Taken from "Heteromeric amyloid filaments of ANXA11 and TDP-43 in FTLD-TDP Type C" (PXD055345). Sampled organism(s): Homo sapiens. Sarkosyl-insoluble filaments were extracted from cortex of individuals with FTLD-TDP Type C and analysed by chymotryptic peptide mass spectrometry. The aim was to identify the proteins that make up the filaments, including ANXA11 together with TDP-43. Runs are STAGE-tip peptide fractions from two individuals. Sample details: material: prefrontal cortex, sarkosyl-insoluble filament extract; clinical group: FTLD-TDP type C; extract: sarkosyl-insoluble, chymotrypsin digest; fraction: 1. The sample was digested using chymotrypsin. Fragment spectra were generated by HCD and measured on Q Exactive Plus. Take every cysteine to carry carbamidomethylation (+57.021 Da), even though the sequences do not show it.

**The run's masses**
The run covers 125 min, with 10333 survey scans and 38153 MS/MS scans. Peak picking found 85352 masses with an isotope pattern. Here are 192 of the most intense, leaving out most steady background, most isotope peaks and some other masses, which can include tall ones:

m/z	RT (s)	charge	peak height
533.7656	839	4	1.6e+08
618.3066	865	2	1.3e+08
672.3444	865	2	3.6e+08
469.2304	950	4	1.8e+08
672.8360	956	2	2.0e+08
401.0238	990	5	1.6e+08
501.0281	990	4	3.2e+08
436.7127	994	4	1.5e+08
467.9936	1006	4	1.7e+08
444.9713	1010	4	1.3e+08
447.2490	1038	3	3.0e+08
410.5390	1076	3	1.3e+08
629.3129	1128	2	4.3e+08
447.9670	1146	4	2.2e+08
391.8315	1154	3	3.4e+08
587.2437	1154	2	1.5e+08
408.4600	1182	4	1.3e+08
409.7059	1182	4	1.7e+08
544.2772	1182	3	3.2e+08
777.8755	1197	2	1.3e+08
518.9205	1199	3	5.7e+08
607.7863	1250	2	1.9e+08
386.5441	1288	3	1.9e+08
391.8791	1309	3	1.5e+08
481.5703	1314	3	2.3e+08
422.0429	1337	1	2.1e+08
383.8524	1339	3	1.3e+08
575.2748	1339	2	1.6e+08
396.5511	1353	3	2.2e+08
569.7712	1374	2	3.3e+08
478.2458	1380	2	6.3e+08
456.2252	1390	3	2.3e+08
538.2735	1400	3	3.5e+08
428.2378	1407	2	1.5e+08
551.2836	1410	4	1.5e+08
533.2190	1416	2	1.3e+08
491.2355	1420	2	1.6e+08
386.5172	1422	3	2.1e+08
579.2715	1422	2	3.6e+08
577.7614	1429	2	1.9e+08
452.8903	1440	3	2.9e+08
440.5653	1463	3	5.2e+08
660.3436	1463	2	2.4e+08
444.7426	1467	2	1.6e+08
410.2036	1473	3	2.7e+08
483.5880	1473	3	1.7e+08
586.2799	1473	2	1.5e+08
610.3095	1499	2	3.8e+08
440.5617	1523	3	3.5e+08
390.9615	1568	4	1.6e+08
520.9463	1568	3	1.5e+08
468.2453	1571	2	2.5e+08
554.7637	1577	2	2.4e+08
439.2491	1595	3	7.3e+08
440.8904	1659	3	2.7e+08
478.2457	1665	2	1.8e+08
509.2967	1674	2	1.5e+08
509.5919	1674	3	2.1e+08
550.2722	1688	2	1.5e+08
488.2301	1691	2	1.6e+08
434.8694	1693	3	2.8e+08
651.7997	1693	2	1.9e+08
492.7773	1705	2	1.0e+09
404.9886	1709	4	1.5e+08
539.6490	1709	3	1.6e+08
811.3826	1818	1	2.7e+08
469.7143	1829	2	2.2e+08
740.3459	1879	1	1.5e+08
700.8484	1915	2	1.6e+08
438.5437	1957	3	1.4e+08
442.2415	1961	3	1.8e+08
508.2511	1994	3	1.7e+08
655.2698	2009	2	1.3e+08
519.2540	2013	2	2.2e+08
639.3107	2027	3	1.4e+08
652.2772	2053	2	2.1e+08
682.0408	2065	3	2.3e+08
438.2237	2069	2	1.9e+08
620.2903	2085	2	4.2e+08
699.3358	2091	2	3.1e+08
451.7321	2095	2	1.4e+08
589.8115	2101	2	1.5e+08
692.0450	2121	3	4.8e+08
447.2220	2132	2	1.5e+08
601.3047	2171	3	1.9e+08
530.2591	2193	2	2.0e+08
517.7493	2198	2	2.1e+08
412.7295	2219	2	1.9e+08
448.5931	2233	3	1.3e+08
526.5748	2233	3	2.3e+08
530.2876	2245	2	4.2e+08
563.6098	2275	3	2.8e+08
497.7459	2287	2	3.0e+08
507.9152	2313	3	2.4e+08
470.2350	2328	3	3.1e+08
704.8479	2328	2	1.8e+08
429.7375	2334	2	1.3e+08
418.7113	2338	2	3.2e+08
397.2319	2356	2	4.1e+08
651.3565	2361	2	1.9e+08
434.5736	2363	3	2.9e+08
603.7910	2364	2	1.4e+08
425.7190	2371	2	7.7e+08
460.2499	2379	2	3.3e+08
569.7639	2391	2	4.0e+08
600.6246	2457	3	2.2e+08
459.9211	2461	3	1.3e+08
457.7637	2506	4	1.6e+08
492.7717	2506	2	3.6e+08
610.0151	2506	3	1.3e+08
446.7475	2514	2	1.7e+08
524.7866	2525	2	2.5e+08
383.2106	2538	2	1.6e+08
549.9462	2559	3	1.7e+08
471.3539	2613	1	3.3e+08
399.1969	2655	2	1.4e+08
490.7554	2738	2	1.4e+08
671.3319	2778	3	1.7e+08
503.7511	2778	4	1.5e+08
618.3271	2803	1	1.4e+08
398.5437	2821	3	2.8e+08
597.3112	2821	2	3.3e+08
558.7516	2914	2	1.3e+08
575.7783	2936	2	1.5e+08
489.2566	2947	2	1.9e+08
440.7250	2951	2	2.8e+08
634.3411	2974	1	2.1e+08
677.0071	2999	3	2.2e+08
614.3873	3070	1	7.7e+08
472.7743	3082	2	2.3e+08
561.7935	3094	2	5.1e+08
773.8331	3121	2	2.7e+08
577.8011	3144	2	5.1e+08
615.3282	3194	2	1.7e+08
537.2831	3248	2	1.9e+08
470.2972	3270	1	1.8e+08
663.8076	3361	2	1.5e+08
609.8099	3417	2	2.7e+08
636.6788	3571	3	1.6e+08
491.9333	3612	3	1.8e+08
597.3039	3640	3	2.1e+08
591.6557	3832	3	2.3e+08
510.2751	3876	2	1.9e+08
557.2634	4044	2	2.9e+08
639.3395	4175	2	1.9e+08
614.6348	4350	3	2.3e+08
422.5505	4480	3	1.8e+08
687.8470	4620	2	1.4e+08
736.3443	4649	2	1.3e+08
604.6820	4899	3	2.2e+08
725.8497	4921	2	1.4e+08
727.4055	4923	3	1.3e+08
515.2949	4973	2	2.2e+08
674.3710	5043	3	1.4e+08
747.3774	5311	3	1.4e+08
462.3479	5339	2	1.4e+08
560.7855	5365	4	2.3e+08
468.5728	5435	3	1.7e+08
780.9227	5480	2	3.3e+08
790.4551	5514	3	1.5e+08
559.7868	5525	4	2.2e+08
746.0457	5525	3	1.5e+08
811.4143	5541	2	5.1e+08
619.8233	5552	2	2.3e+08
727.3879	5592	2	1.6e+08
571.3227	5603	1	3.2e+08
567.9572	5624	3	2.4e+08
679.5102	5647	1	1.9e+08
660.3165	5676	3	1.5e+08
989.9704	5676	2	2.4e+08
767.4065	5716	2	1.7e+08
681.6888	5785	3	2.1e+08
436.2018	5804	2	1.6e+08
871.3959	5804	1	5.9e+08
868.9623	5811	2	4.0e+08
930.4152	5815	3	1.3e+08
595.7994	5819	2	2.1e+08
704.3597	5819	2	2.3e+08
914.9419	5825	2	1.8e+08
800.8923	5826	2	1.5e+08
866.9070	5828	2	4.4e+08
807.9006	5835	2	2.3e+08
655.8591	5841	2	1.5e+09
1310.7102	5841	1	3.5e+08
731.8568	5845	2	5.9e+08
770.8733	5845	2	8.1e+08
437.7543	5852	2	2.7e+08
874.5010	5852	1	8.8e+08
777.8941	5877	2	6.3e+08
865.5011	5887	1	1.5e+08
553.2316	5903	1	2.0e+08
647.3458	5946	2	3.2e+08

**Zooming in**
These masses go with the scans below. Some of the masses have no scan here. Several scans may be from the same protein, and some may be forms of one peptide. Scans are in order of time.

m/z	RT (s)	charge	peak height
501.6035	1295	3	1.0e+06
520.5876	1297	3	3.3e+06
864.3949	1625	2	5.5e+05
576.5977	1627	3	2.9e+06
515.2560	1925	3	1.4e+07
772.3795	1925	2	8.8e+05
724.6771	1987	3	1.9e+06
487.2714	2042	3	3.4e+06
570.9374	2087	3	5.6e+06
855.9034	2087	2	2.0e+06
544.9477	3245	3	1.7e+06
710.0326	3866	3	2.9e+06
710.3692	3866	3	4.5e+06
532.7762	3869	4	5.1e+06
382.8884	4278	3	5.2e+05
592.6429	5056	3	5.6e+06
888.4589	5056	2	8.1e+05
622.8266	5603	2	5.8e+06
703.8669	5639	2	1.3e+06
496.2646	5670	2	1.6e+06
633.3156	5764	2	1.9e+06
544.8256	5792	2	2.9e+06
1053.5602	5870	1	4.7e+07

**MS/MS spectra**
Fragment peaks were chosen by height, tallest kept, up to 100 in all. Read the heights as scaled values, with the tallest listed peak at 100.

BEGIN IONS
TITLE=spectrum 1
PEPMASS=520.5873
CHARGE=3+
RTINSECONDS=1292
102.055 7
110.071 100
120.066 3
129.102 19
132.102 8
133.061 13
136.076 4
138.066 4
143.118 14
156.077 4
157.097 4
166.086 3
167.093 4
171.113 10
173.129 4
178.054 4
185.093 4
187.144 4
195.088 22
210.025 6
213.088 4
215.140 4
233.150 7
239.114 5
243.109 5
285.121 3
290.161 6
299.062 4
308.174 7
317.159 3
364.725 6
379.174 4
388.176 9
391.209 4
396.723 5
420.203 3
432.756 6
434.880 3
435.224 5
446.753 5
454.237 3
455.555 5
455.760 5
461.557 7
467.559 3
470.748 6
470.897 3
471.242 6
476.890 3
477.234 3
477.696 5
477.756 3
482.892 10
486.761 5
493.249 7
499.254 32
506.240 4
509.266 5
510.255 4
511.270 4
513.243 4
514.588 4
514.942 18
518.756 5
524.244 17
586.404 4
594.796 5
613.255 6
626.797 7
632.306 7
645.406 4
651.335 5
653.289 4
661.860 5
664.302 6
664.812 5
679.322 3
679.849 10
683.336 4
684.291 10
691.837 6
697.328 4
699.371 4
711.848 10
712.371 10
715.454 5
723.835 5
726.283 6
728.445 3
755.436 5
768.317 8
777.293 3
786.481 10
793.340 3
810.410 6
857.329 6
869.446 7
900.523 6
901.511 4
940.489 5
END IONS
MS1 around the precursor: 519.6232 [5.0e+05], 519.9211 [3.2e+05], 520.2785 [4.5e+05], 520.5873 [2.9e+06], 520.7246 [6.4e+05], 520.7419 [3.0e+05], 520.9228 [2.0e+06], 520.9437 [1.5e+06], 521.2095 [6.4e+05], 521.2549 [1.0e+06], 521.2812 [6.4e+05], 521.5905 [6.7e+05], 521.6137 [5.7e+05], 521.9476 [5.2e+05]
Matched peaks:
110.071  immonium H
499.254  p-64^3+
195.088  b2
524.244  b5
679.849  y12-64^2+
711.848  y12^2+
768.317  b7
132.102  y1
308.174  b3
626.797  y10^2+
233.150  y2
102.055  immonium E
290.161  b3-18
364.725  y6-64^2+
664.302  b11^2+
518.756  y8^2+
396.723  y6^2+
594.796  y10-64^2+
651.335  y11-64^2+
486.761  y8-64^2+
215.140  y2-18
391.209  b4-18
683.336  y11^2+
506.240  b5-18
653.289  b6
645.406  y5
514.588  p-18^3+
167.093  a2
728.445  y6-64
454.237  y7^2+
Best match: HGITDEDM[+15.9949]QRKTL, near certain
Protein: Rabphilin-3A (RPH3A, Q9Y2J0)

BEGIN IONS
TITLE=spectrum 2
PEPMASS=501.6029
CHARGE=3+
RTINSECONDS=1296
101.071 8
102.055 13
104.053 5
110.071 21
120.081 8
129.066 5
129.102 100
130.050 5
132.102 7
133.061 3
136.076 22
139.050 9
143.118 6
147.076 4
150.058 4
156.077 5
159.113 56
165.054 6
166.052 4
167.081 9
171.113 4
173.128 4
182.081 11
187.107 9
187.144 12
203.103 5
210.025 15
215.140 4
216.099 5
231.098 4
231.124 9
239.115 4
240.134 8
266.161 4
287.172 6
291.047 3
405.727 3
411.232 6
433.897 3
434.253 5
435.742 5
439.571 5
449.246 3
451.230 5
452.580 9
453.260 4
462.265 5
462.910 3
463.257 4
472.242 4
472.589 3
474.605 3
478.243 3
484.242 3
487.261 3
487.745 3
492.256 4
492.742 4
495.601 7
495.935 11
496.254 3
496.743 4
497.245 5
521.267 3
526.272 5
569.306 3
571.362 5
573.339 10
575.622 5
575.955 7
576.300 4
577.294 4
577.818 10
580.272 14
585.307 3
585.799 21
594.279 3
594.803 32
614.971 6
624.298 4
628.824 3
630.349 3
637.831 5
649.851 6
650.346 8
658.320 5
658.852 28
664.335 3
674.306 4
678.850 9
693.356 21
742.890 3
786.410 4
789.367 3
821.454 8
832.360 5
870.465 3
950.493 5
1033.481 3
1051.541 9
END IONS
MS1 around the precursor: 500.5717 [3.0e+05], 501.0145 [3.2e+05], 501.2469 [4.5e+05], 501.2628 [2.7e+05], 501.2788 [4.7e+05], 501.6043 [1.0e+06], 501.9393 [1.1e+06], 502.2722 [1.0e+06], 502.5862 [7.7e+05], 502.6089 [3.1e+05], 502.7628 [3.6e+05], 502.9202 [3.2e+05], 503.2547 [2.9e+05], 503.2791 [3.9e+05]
Matched peaks:
159.113  a2
594.803  y9^2+
658.852  y10^2+
585.799  y9-18^2+
110.071  immonium H
693.356  y5
580.272  y4
102.055  immonium E
495.935  p-18^3+ iso1
1051.541  y8
187.107  b2
821.454  y6
120.081  immonium F
495.601  p-18^3+
411.232  y6^2+
649.851  y10-18^2+
434.253  b4-18
451.230  y3
950.493  y7
526.272  y8^2+
462.265  b8^2+
439.571  y10^3+
453.260  b8-18^2+
496.254  internal-KHTE
472.589  y11^3+
664.335  b6-18
405.727  b7^2+
Best match: SVKHTEKLEREF, near certain
Protein: Intermembrane lipid transfer protein VPS13A (VPS13A, Q96RL7)

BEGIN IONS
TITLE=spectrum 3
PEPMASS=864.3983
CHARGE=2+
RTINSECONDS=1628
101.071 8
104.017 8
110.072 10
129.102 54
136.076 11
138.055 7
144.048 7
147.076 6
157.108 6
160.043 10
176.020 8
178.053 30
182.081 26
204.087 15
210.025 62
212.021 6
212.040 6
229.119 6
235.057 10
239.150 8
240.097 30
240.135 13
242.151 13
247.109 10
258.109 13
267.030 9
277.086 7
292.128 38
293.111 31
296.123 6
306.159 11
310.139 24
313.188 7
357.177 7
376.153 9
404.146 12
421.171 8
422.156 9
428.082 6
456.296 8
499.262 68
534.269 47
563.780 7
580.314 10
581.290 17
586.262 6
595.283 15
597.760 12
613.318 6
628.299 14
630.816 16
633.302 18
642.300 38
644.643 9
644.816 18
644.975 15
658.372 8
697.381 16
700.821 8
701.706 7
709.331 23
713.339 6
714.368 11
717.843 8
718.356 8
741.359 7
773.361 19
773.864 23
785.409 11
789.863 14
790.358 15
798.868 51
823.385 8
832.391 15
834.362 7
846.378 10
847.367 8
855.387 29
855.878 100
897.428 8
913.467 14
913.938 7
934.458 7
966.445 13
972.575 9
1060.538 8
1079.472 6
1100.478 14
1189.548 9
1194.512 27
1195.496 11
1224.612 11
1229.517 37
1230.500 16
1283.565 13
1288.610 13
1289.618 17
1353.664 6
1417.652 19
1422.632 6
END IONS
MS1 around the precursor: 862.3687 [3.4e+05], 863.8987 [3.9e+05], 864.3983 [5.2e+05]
Matched peaks:
292.128  y2-18
293.111  y2-17
855.387  p-17^2+
182.081  y1
310.139  y2
709.331  b12^2+
773.864  b13^2+ iso1
1417.652  b12
773.361  b13^2+
644.816  b11^2+
1289.618  b11 iso1
595.283  b10^2+
913.467  b8
240.135  b2-17
1288.610  b11
785.409  b7
1224.612  b11-64
136.076  immonium Y
714.368  b6
1189.548  b10
376.153  internal-M[+15.9949]EV
422.156  y3-17
101.071  immonium Q
700.821  b12-17^2+
421.171  y3-18
456.296  b4
239.150  b2-18
357.177  internal-VEQ
1353.664  b12-64
Best match: KQAKEEAQM[+15.9949]EVEQY via the M+1 peak, near certain
Protein: V-type proton ATPase subunit G 2 (ATP6V1G2, O95670)

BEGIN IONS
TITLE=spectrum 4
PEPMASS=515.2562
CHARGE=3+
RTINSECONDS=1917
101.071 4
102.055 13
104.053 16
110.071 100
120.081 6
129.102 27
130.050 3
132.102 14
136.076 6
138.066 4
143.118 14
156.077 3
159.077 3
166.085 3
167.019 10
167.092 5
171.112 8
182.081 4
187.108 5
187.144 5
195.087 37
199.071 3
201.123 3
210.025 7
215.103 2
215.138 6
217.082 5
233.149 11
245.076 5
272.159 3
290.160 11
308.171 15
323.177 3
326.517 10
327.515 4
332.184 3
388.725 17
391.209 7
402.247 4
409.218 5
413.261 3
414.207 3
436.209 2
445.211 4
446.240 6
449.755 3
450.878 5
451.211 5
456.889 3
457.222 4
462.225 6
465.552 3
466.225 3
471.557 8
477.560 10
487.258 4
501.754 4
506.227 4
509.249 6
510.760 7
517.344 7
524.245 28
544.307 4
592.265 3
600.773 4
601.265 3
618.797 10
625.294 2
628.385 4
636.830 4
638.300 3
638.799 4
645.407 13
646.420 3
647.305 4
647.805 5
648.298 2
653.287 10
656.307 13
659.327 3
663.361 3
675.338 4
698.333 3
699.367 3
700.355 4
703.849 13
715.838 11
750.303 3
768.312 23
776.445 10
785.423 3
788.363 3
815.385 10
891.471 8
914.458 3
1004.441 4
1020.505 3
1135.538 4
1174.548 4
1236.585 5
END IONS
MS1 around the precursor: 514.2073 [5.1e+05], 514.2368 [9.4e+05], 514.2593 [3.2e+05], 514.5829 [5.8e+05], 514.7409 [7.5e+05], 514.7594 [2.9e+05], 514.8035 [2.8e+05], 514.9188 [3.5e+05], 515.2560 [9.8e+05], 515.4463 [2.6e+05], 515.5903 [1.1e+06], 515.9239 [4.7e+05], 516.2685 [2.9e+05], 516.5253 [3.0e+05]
Relative to scan 1, the neutral mass is about 15.99 Da lighter. The peaks in common include scan 1's b2, b3, b5, b6, b7, y1, y2 and y5. Shifted by that mass, divided by the ion's charge: scan 1's b11^2+ to 656.307, y6^2+ to 388.725, y7^2+ to 446.240, y8^2+ to 510.760, y10^2+ to 618.797.
Matched peaks:
110.071  immonium H
195.087  b2
524.245  b5
768.312  b7
388.725  y6^2+
104.053  immonium M
308.171  b3
143.118  internal-GI-28
132.102  y1
703.849  y12^2+
102.055  immonium E
645.407  y5
656.307  b11^2+
233.149  y2
290.160  b3-18
618.797  y10^2+
653.287  b6
776.445  y6
171.112  internal-GI
891.471  y7
510.760  y8^2+
517.344  y4
391.209  b4-18
509.249  p-18^3+
215.138  y2-18
446.240  y7^2+
1236.585  y10
647.805  b11-18^2+ iso1
409.218  b4
167.092  a2
245.076  internal-DE
217.082  internal-TD
675.338  y11^2+
101.071  immonium Q
501.754  y8-18^2+
1135.538  y9
647.305  b11-18^2+
272.159  internal-GIT
413.261  internal-QRK
1020.505  y8
592.265  b10^2+
750.303  b7-18
199.071  internal-TD-18
625.294  a6
Best match: HGITDEDMQRKTL, near certain
Protein: Rabphilin-3A (RPH3A, Q9Y2J0)

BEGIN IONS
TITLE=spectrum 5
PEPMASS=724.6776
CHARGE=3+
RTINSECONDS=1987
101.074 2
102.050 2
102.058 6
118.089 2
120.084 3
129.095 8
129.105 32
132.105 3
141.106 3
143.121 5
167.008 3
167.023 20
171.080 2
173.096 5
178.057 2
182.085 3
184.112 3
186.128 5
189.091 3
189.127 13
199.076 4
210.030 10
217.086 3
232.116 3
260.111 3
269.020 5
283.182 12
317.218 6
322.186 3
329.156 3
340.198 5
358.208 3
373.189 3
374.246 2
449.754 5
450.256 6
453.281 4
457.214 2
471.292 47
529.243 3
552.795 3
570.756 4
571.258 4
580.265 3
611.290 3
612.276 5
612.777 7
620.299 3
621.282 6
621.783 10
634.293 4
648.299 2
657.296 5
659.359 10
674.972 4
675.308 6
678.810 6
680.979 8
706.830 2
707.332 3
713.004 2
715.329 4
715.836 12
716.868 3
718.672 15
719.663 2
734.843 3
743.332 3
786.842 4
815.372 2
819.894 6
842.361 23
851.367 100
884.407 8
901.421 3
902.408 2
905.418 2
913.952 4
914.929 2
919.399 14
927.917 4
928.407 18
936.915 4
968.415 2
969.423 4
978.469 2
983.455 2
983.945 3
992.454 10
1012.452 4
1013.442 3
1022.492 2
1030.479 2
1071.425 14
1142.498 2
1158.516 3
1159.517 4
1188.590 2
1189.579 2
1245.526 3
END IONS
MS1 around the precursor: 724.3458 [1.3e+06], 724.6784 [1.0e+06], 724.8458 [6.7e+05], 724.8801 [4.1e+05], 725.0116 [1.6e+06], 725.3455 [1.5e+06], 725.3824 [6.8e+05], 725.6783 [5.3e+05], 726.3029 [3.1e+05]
Matched peaks:
851.367  b15^2+
471.292  y5
842.361  b15-18^2+
928.407  b17^2+
718.672  p-18^3+
919.399  b17-18^2+
992.454  b18^2+
819.894  y15-18^2+
317.218  y3
340.198  internal-PGKG
969.423  b9-18
1012.452  b19-17^2+
913.952  y17^2+
329.156  internal-RGD
1245.526  b11
983.945  b18-17^2+
457.214  internal-QRGD
983.455  b18-18^2+
978.469  y18^2+
Best match: ESEGLEREGEEQRGDPGKGL, very likely
Protein: Uncharacterized protein C6orf47 (C6orf47, O95873)

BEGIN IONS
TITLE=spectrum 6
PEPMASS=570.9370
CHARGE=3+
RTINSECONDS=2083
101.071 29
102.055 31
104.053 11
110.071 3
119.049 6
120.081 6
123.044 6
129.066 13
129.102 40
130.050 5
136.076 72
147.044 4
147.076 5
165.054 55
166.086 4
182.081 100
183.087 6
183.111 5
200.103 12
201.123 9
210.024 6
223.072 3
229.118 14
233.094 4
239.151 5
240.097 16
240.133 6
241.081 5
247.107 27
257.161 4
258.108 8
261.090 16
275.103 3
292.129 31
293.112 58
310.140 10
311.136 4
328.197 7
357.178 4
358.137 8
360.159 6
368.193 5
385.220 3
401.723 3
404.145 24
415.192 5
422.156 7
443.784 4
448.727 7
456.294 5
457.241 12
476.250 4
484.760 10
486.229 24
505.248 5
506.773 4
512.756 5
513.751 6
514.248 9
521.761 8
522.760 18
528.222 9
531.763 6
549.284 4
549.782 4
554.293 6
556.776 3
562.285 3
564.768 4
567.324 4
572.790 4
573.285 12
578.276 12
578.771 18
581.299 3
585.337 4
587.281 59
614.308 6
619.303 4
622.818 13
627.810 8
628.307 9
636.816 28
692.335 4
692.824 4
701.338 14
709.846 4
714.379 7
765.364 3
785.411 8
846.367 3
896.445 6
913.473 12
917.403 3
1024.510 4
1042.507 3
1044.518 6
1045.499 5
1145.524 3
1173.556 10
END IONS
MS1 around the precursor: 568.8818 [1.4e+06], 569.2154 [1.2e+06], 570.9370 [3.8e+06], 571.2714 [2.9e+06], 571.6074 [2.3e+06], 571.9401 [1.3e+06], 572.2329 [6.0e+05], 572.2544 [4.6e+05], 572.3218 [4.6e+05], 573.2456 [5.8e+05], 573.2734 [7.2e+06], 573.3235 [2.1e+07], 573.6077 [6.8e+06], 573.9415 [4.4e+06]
Matched peaks:
182.081  y1
136.076  immonium Y
587.281  b10^2+
293.112  y2-17
292.129  y2-18
102.055  immonium E
101.071  immonium Q
636.816  b11^2+
522.760  b9^2+
578.771  b10-17^2+
240.097  internal-EQ-18
261.090  internal-ME
701.338  b12^2+
229.118  internal-EV
913.473  b8
578.276  b10-18^2+
200.103  internal-QA
457.241  b8^2+
104.053  immonium M
1173.556  b10
310.140  y2
628.307  b11-17^2+
201.123  internal-EV-28
514.248  b9-17^2+
627.810  b11-18^2+
785.411  b7
258.108  internal-EQ
328.197  b3
448.727  b8-17^2+
714.379  b6
422.156  y3-17
896.445  b8-17
120.081  b2-18^2+
1044.518  b9
240.133  b2-17
513.751  b9-18^2+
360.159  internal-MEV
456.294  b4
239.151  b2-18
233.094  internal-ME-28
692.335  b12-18^2+
357.178  internal-VEQ
567.324  b5-18
257.161  b2
692.824  b12-17^2+
585.337  b5
765.364  b13^2+
Best match: KQAKEEAQMEVEQY, near certain
Protein: V-type proton ATPase subunit G 2 (ATP6V1G2, O95670)

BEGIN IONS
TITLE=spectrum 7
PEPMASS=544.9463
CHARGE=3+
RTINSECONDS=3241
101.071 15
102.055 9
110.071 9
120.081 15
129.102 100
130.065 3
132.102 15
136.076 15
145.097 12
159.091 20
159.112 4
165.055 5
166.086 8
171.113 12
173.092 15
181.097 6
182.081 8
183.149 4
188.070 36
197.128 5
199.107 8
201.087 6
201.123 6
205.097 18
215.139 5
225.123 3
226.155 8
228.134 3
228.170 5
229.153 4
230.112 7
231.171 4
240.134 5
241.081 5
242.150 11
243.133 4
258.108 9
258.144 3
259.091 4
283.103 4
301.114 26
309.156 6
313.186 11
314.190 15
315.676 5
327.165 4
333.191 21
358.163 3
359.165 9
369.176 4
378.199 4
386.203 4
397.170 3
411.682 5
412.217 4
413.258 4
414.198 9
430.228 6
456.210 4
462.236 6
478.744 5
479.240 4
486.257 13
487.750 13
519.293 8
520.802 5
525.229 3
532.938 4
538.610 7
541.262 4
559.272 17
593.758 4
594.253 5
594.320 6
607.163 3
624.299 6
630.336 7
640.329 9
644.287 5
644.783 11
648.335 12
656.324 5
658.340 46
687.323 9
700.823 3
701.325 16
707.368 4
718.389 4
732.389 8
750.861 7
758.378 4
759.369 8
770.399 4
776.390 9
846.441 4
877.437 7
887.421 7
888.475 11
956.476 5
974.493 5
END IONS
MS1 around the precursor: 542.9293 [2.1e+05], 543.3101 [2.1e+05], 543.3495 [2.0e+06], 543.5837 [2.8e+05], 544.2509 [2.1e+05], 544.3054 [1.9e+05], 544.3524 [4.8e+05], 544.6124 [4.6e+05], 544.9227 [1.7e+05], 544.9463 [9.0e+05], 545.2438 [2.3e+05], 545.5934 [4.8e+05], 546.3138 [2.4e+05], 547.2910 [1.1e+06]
Matched peaks:
658.340  b6
333.191  y2
159.091  immonium W
205.097  y1
559.272  b5
101.071  immonium Q
173.092  b2
487.750  y8^2+
486.257  internal-KEEV
145.097  a2
648.335  y5
640.329  b6-18
776.390  y6
102.055  immonium E
519.293  y4
759.369  y6-17
877.437  y7
538.610  p-18^3+
309.156  internal-PTQ-18
430.228  b4
974.493  y8
478.744  y8-18^2+
956.476  y8-18
327.165  internal-PTQ
758.378  y6-18
456.210  internal-PTQE
378.199  b7^2+
479.240  y8-17^2+
541.262  b5-18
412.217  b4-18
358.163  internal-EEV
Best match: TAKEEVPTQESVKW via the M+1 peak, near certain
Protein: Intermembrane lipid transfer protein VPS13A (VPS13A, Q96RL7)

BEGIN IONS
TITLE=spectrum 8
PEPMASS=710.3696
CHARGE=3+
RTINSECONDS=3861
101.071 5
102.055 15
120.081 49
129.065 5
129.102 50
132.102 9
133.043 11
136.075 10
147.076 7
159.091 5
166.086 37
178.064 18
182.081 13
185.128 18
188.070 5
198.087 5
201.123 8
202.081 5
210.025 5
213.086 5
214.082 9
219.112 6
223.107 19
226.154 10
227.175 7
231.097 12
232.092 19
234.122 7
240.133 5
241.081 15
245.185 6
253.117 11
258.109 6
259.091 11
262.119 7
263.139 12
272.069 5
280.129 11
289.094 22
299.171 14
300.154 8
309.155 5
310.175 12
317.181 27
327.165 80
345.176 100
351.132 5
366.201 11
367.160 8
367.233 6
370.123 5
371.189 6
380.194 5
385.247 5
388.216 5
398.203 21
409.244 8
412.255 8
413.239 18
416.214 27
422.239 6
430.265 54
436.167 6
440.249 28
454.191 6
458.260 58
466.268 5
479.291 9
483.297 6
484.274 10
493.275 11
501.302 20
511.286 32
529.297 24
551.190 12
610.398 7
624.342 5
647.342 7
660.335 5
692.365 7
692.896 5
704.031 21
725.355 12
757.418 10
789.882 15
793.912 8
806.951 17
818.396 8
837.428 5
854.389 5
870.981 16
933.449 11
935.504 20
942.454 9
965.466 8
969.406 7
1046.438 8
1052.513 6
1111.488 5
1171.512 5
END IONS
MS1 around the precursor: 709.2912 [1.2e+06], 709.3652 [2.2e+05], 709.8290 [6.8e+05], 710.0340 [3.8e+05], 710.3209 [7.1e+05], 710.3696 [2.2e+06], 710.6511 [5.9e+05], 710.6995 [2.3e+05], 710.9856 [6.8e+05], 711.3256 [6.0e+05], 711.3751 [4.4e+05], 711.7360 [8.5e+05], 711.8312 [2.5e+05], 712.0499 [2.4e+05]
Matched peaks:
704.031  p-18^3+
935.504  y16^2+
806.951  y14^2+
870.981  y15^2+
241.081  b2-18
102.055  a1
231.097  a2
933.449  b16-18^2+
259.091  b2
757.418  y13^2+
942.454  b16^2+
479.291  y8^2+
132.102  y1
227.175  y2-18
245.185  y2
1171.512  b10
370.123  b3-18
101.071  immonium Q
692.896  y12^2+
Best match: EEEQVERVGDIEERGKIL via the M+1 peak, very likely
Protein: Rabphilin-3A (RPH3A, Q9Y2J0)

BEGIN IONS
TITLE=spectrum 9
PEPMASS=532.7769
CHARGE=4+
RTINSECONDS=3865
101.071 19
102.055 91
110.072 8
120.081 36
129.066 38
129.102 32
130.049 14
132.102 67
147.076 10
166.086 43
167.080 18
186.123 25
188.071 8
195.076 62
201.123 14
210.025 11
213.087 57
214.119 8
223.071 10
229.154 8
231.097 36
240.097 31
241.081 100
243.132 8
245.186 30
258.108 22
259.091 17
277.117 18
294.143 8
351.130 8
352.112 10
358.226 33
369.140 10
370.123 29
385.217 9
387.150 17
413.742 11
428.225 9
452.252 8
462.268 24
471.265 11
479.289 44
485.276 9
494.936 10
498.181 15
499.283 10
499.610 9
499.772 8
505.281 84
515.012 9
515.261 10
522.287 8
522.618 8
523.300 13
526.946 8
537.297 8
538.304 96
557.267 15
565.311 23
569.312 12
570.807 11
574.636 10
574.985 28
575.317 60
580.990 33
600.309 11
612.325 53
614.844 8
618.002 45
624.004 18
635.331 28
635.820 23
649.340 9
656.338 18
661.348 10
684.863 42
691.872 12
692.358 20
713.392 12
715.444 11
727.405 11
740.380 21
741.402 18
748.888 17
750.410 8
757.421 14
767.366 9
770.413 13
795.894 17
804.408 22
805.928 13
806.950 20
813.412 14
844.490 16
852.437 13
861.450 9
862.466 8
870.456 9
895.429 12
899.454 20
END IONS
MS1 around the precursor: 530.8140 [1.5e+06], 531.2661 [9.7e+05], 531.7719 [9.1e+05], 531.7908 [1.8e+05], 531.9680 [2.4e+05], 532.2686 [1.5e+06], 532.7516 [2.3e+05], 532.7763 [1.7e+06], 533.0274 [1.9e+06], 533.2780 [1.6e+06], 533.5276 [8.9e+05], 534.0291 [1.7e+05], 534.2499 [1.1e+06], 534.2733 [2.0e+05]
Matched peaks:
241.081  b2-18
538.304  y14^3+
102.055  a1
505.281  y13^3+
132.102  y1
479.289  y8^2+
231.097  a2
358.226  y6^2+
580.990  y15^3+
245.186  y2
370.123  b3-18
462.268  y12^3+
565.311  y10^2+
806.950  y14^2+
101.071  immonium Q
624.004  y16^3+
387.150  internal-EEQ
259.091  b2
844.490  y7
498.181  b4-18
757.421  y13^2+
715.444  y6
471.265  internal-ERGK
413.742  y7-18^2+
369.140  internal-EEQ-18
385.217  internal-VER
428.225  internal-RVGD
614.844  y11^2+
862.466  y15-17^2+
Best match: EEEQVERVGDIEERGKIL, near certain
Protein: Rabphilin-3A (RPH3A, Q9Y2J0)

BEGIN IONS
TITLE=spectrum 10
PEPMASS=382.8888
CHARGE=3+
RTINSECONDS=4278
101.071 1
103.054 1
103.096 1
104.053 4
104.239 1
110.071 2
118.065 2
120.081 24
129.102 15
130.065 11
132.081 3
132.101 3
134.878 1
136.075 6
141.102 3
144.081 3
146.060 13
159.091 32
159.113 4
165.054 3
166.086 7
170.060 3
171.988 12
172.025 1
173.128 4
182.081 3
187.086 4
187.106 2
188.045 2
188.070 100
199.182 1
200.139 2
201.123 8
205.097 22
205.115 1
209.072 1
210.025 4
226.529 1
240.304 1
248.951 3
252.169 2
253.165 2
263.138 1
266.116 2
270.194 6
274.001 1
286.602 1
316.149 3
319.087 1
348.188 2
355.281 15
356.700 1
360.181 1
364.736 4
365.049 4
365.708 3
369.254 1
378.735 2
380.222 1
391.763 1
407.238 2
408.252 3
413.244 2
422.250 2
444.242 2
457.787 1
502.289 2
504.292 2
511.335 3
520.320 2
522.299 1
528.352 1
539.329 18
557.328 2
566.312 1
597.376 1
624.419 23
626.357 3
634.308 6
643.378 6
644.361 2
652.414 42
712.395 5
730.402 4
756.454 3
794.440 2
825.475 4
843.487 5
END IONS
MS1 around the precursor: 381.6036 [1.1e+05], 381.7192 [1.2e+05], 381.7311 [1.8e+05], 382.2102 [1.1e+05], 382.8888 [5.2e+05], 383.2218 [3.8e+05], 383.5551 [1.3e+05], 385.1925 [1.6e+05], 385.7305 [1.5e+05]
Matched peaks:
159.091  immonium W
205.097  y1
643.378  b6
843.487  b8
187.086  y1-18
825.475  b8-18
756.454  b7
626.357  b6-17
504.292  y4
413.244  b8-18^2+
422.250  b8^2+
200.139  b2
378.735  b7^2+
528.352  b5
Best match: AKKSLDISVW, near certain
Protein: Rabphilin-3A (RPH3A, Q9Y2J0)

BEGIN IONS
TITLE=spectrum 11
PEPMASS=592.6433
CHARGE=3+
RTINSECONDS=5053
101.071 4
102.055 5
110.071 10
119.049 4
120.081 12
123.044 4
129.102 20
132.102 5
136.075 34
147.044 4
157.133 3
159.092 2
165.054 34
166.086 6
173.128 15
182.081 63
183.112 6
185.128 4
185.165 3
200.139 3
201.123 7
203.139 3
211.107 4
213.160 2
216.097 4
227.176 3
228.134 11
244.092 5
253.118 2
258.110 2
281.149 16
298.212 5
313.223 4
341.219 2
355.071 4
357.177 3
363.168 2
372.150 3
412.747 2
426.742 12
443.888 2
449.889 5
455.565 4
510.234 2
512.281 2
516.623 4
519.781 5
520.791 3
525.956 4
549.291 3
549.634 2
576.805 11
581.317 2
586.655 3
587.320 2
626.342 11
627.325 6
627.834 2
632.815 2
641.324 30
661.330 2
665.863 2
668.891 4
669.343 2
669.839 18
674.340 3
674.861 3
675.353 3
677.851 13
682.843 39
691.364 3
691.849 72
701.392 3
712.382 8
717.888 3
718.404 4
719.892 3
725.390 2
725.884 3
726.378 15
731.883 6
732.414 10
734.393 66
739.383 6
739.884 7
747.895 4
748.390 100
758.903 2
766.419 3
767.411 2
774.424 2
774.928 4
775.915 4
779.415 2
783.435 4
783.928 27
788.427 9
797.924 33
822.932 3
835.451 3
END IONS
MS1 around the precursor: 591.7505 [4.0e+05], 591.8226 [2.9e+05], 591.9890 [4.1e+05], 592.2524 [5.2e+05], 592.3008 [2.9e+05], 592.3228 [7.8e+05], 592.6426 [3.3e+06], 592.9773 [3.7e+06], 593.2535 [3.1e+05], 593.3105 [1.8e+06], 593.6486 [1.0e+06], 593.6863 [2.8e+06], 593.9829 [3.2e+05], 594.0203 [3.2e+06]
Matched peaks:
748.390  b12^2+
691.849  b11^2+
182.081  y1
682.843  b11-18^2+
136.075  immonium Y
797.924  b13^2+
641.324  b10^2+
281.149  y2
426.742  b7^2+
576.805  b9^2+
102.055  immonium E
244.092  internal-NE
519.781  b8^2+
216.097  internal-NT
835.451  b7-17
185.165  internal-LV-28
159.092  immonium W
213.160  internal-LV
632.815  b10-17^2+
Best match: RNTRNPIWNETLVY, near certain
Protein: Rabphilin-3A (RPH3A, Q9Y2J0)

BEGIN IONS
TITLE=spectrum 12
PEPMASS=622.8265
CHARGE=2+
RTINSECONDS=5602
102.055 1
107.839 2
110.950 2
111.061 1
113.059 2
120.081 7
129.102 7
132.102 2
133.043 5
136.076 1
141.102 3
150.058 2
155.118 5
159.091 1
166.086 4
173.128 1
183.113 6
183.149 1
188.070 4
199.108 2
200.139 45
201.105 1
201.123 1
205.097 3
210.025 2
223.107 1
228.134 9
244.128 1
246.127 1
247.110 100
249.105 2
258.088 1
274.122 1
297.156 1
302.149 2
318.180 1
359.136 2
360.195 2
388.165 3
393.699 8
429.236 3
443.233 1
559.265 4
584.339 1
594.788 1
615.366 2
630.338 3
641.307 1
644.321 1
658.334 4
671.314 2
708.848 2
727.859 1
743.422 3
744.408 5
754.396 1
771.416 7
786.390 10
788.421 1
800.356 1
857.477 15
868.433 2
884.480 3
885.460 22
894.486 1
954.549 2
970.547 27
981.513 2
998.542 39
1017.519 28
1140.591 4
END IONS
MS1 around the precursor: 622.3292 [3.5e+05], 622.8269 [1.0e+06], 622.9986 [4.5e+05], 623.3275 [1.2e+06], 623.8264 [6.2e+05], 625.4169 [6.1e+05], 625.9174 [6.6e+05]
Matched peaks:
247.110  y2
200.139  a2
998.542  b8
1017.519  y8
970.547  a8
885.460  b7
786.390  b6
228.134  b2
393.699  b6^2+
744.408  y6
133.043  immonium C(cam)
559.265  internal-CLER
388.165  b3
150.058  y1
615.366  y5
868.433  b7-17
981.513  b8-17
360.195  y3
443.233  b7^2+
274.122  internal-IC
102.055  immonium E
246.127  internal-IC-28
Best match: NICLERVIPM, near certain
Protein: Rabphilin-3A (RPH3A, Q9Y2J0)

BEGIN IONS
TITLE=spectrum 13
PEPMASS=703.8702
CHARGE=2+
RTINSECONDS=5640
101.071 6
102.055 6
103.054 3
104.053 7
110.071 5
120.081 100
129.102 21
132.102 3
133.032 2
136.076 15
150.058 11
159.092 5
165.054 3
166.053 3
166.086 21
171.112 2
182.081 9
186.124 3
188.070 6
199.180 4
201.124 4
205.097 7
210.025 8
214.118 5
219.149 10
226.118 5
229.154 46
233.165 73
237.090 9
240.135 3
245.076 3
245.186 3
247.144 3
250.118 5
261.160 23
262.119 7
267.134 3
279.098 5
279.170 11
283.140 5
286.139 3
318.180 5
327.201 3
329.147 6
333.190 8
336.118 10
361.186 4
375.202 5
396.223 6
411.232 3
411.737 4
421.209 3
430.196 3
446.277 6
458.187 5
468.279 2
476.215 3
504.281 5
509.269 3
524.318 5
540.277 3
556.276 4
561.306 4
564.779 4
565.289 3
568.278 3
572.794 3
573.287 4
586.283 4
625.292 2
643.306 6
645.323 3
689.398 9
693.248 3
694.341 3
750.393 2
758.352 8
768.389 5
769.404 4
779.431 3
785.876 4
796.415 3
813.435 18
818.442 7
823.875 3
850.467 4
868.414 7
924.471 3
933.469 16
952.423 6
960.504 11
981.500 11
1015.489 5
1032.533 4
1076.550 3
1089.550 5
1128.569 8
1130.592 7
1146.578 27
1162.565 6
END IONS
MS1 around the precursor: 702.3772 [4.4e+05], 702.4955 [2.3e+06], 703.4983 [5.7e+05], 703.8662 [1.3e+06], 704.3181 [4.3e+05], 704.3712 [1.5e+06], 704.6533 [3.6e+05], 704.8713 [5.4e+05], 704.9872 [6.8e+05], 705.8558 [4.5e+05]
Matched peaks:
120.081  immonium F
233.165  a2
1146.578  y11
261.160  b2
166.086  y1
933.469  y8
279.170  y2
689.398  y6
1128.569  b11
818.442  y7
205.097  internal-FG
262.119  internal-FGG
101.071  immonium Q
396.223  internal-GPQL
102.055  immonium E
329.147  internal-GGVD
504.281  y4
214.118  internal-GGV
318.180  b3
226.118  internal-PQ
1089.550  y10
283.140  internal-GPQ
375.202  b4
561.306  y5
361.186  internal-FGGV
556.276  b11-17^2+
1032.533  y9
411.232  internal-KGPQ
245.076  internal-DE
430.196  internal-DEKG
186.124  internal-KG
Best match: LFGGVDEKGPQLF, near certain
Protein: Proteasome subunit alpha type-5 (PSMA5, P28066)

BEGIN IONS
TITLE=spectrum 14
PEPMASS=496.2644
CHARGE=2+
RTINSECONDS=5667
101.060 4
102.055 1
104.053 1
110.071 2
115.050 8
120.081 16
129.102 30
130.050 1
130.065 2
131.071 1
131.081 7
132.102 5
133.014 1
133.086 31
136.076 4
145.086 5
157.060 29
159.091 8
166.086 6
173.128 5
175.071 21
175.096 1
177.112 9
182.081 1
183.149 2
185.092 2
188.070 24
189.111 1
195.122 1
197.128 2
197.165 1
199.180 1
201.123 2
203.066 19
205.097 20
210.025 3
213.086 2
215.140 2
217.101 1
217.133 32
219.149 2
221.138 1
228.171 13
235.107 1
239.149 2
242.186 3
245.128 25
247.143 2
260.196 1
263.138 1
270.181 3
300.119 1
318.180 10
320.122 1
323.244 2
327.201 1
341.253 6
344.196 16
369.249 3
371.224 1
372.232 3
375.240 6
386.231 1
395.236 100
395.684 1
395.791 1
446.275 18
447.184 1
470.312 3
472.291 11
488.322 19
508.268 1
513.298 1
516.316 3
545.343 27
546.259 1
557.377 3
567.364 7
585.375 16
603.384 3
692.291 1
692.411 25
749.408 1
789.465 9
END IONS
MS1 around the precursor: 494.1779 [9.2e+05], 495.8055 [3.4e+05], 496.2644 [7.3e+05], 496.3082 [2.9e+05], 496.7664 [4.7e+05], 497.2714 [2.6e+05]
Matched peaks:
395.236  y6^2+
217.133  internal-PF-28
545.343  y4
692.411  y5
245.128  internal-PF
175.071  a2
205.097  y1
488.322  internal-FVKL
203.066  b2
446.275  y3
344.196  internal-PFV
585.375  internal-PFVKL
120.081  immonium F
228.171  internal-VK
472.291  internal-PFVK
318.180  y2
789.465  y6
159.091  immonium W
375.240  internal-FVK
341.253  internal-VKL
242.186  internal-KL
185.092  internal-DP-28
219.149  internal-FV-28
247.143  internal-FV
213.086  internal-DP
300.119  b3
447.184  b4
546.259  b5
Best match: SDPFVKLW, near certain
Protein: Rabphilin-3A (RPH3A, Q9Y2J0)

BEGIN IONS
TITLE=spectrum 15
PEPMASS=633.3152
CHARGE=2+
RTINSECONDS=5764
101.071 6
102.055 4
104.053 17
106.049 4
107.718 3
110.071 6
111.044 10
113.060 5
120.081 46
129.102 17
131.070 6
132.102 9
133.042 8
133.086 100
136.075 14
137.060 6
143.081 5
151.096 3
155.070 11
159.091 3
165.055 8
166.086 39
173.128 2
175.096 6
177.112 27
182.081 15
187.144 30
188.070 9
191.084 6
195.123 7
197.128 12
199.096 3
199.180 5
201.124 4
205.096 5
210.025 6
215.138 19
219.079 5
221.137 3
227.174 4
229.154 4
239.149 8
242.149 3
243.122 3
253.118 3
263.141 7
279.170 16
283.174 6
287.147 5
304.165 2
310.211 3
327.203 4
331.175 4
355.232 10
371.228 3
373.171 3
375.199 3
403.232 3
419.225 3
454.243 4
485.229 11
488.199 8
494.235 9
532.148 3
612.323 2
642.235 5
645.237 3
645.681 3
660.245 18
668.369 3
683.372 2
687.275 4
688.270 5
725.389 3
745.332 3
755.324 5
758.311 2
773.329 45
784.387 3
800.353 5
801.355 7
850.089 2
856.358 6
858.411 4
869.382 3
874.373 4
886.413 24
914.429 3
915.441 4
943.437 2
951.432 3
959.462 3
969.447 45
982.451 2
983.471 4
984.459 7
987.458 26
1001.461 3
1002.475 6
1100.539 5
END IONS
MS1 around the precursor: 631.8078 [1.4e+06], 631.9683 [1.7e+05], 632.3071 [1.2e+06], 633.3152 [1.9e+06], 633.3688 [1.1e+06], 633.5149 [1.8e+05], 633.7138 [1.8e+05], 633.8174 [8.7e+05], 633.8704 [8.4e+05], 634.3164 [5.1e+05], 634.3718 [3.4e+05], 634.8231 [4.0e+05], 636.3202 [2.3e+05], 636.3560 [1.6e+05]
Matched peaks:
120.081  immonium F
969.447  b9-18
773.329  b7
166.086  y1
987.458  b9
886.413  b8
660.245  b6
279.170  y2
485.229  b9-18^2+
494.235  b9^2+
488.199  b4
755.324  b7-18
642.235  b6-18
1100.539  b10
102.055  immonium E
869.382  b8-17
373.171  b3
959.462  a9
745.332  a7
Best match: KDEDGDLITIF, near certain
Protein: Protein TFG (TFG, Q92734)

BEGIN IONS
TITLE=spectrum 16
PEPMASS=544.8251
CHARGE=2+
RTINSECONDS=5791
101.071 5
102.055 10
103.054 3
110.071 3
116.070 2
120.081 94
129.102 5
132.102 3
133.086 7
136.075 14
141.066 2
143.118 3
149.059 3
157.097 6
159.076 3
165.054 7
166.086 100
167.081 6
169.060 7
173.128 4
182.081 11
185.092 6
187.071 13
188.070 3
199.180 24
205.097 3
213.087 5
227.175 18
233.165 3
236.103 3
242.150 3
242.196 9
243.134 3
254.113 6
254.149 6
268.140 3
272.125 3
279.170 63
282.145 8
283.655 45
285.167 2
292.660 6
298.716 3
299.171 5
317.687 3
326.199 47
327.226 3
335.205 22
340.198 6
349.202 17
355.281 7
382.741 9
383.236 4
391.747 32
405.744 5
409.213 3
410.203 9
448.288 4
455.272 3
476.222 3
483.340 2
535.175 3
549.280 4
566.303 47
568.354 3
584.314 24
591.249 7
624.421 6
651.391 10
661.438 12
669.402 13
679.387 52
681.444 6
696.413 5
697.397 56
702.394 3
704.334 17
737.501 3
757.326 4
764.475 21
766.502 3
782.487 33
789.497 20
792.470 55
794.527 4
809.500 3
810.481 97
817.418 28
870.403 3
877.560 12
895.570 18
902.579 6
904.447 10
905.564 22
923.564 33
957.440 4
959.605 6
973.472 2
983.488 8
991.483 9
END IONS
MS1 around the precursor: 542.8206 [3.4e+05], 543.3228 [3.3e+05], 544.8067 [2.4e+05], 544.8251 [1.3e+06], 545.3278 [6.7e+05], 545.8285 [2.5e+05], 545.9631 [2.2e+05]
Matched peaks:
166.086  y1
810.481  b7
120.081  immonium F
279.170  y2
697.397  b6
792.470  b7-18
679.387  b6-18
566.303  b5-18
283.655  b5-18^2+
782.487  a7
923.564  b8
584.314  b5
199.180  internal-II-28
789.497  y6
227.175  internal-II
895.570  a8
349.202  b6^2+
187.071  b2
669.402  a6
661.438  y5
102.055  a1
410.203  b4-18
282.145  b3-18
169.060  b2-18
340.198  b6-18^2+
292.660  b5^2+
902.579  y7
959.605  y8
299.171  internal-GLQ
405.744  b7^2+
101.071  immonium Q
159.076  a2
242.150  internal-LQ
455.272  internal-GLQR
285.167  internal-QR
Best match: EGLQRIILF, near certain
Protein: Intermembrane lipid transfer protein VPS13A (VPS13A, Q96RL7)

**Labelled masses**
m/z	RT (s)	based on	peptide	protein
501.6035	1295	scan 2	SVKHTEKLEREF	VPS13A
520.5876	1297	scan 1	HGITDEDM[+15.9949]QRKTL	RPH3A
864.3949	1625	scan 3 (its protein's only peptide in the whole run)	KQAKEEAQM[+15.9949]EVEQY via the M+1 peak	ATP6V1G2 (rests on one peptide)
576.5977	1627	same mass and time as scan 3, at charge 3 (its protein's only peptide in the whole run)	KQAKEEAQM[+15.9949]EVEQY via the M+1 peak	ATP6V1G2 (rests on one peptide)
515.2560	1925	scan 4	HGITDEDMQRKTL	RPH3A
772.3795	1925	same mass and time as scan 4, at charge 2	HGITDEDMQRKTL	RPH3A
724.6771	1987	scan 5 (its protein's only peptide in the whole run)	ESEGLEREGEEQRGDPGKGL	C6orf47 (rests on one peptide)
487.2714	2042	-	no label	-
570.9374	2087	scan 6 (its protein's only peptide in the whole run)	KQAKEEAQMEVEQY	ATP6V1G2 (rests on one peptide)
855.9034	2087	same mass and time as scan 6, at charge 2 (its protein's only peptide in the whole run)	KQAKEEAQMEVEQY	ATP6V1G2 (rests on one peptide)
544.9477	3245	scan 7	TAKEEVPTQESVKW via the M+1 peak	VPS13A
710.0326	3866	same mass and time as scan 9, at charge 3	EEEQVERVGDIEERGKIL	RPH3A
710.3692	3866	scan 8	EEEQVERVGDIEERGKIL via the M+1 peak	RPH3A
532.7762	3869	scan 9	EEEQVERVGDIEERGKIL	RPH3A
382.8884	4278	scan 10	AKKSLDISVW	RPH3A
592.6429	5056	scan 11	RNTRNPIWNETLVY	RPH3A
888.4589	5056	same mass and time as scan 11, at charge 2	RNTRNPIWNETLVY	RPH3A
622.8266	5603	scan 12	NICLERVIPM	RPH3A
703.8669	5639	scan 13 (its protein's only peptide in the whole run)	LFGGVDEKGPQLF	PSMA5 (rests on one peptide)
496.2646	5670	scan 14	SDPFVKLW	RPH3A
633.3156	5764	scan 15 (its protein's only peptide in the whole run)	KDEDGDLITIF	TFG (rests on one peptide)
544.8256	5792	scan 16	EGLQRIILF	VPS13A
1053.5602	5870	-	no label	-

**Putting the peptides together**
- Scans 1, 4, 8, 9, 10, 11, 12 and 14: 6 peptides of Rabphilin-3A (RPH3A, Q9Y2J0). These scans cover residues 452-478, 513-522, 538-555, 586-593 and 631-640 of its 694 residues.
- Scans 2, 7 and 16: 3 peptides of Intermembrane lipid transfer protein VPS13A (VPS13A, Q96RL7). These scans cover residues 1539-1552, 2493-2501 and 2570-2581 of its 3174 residues.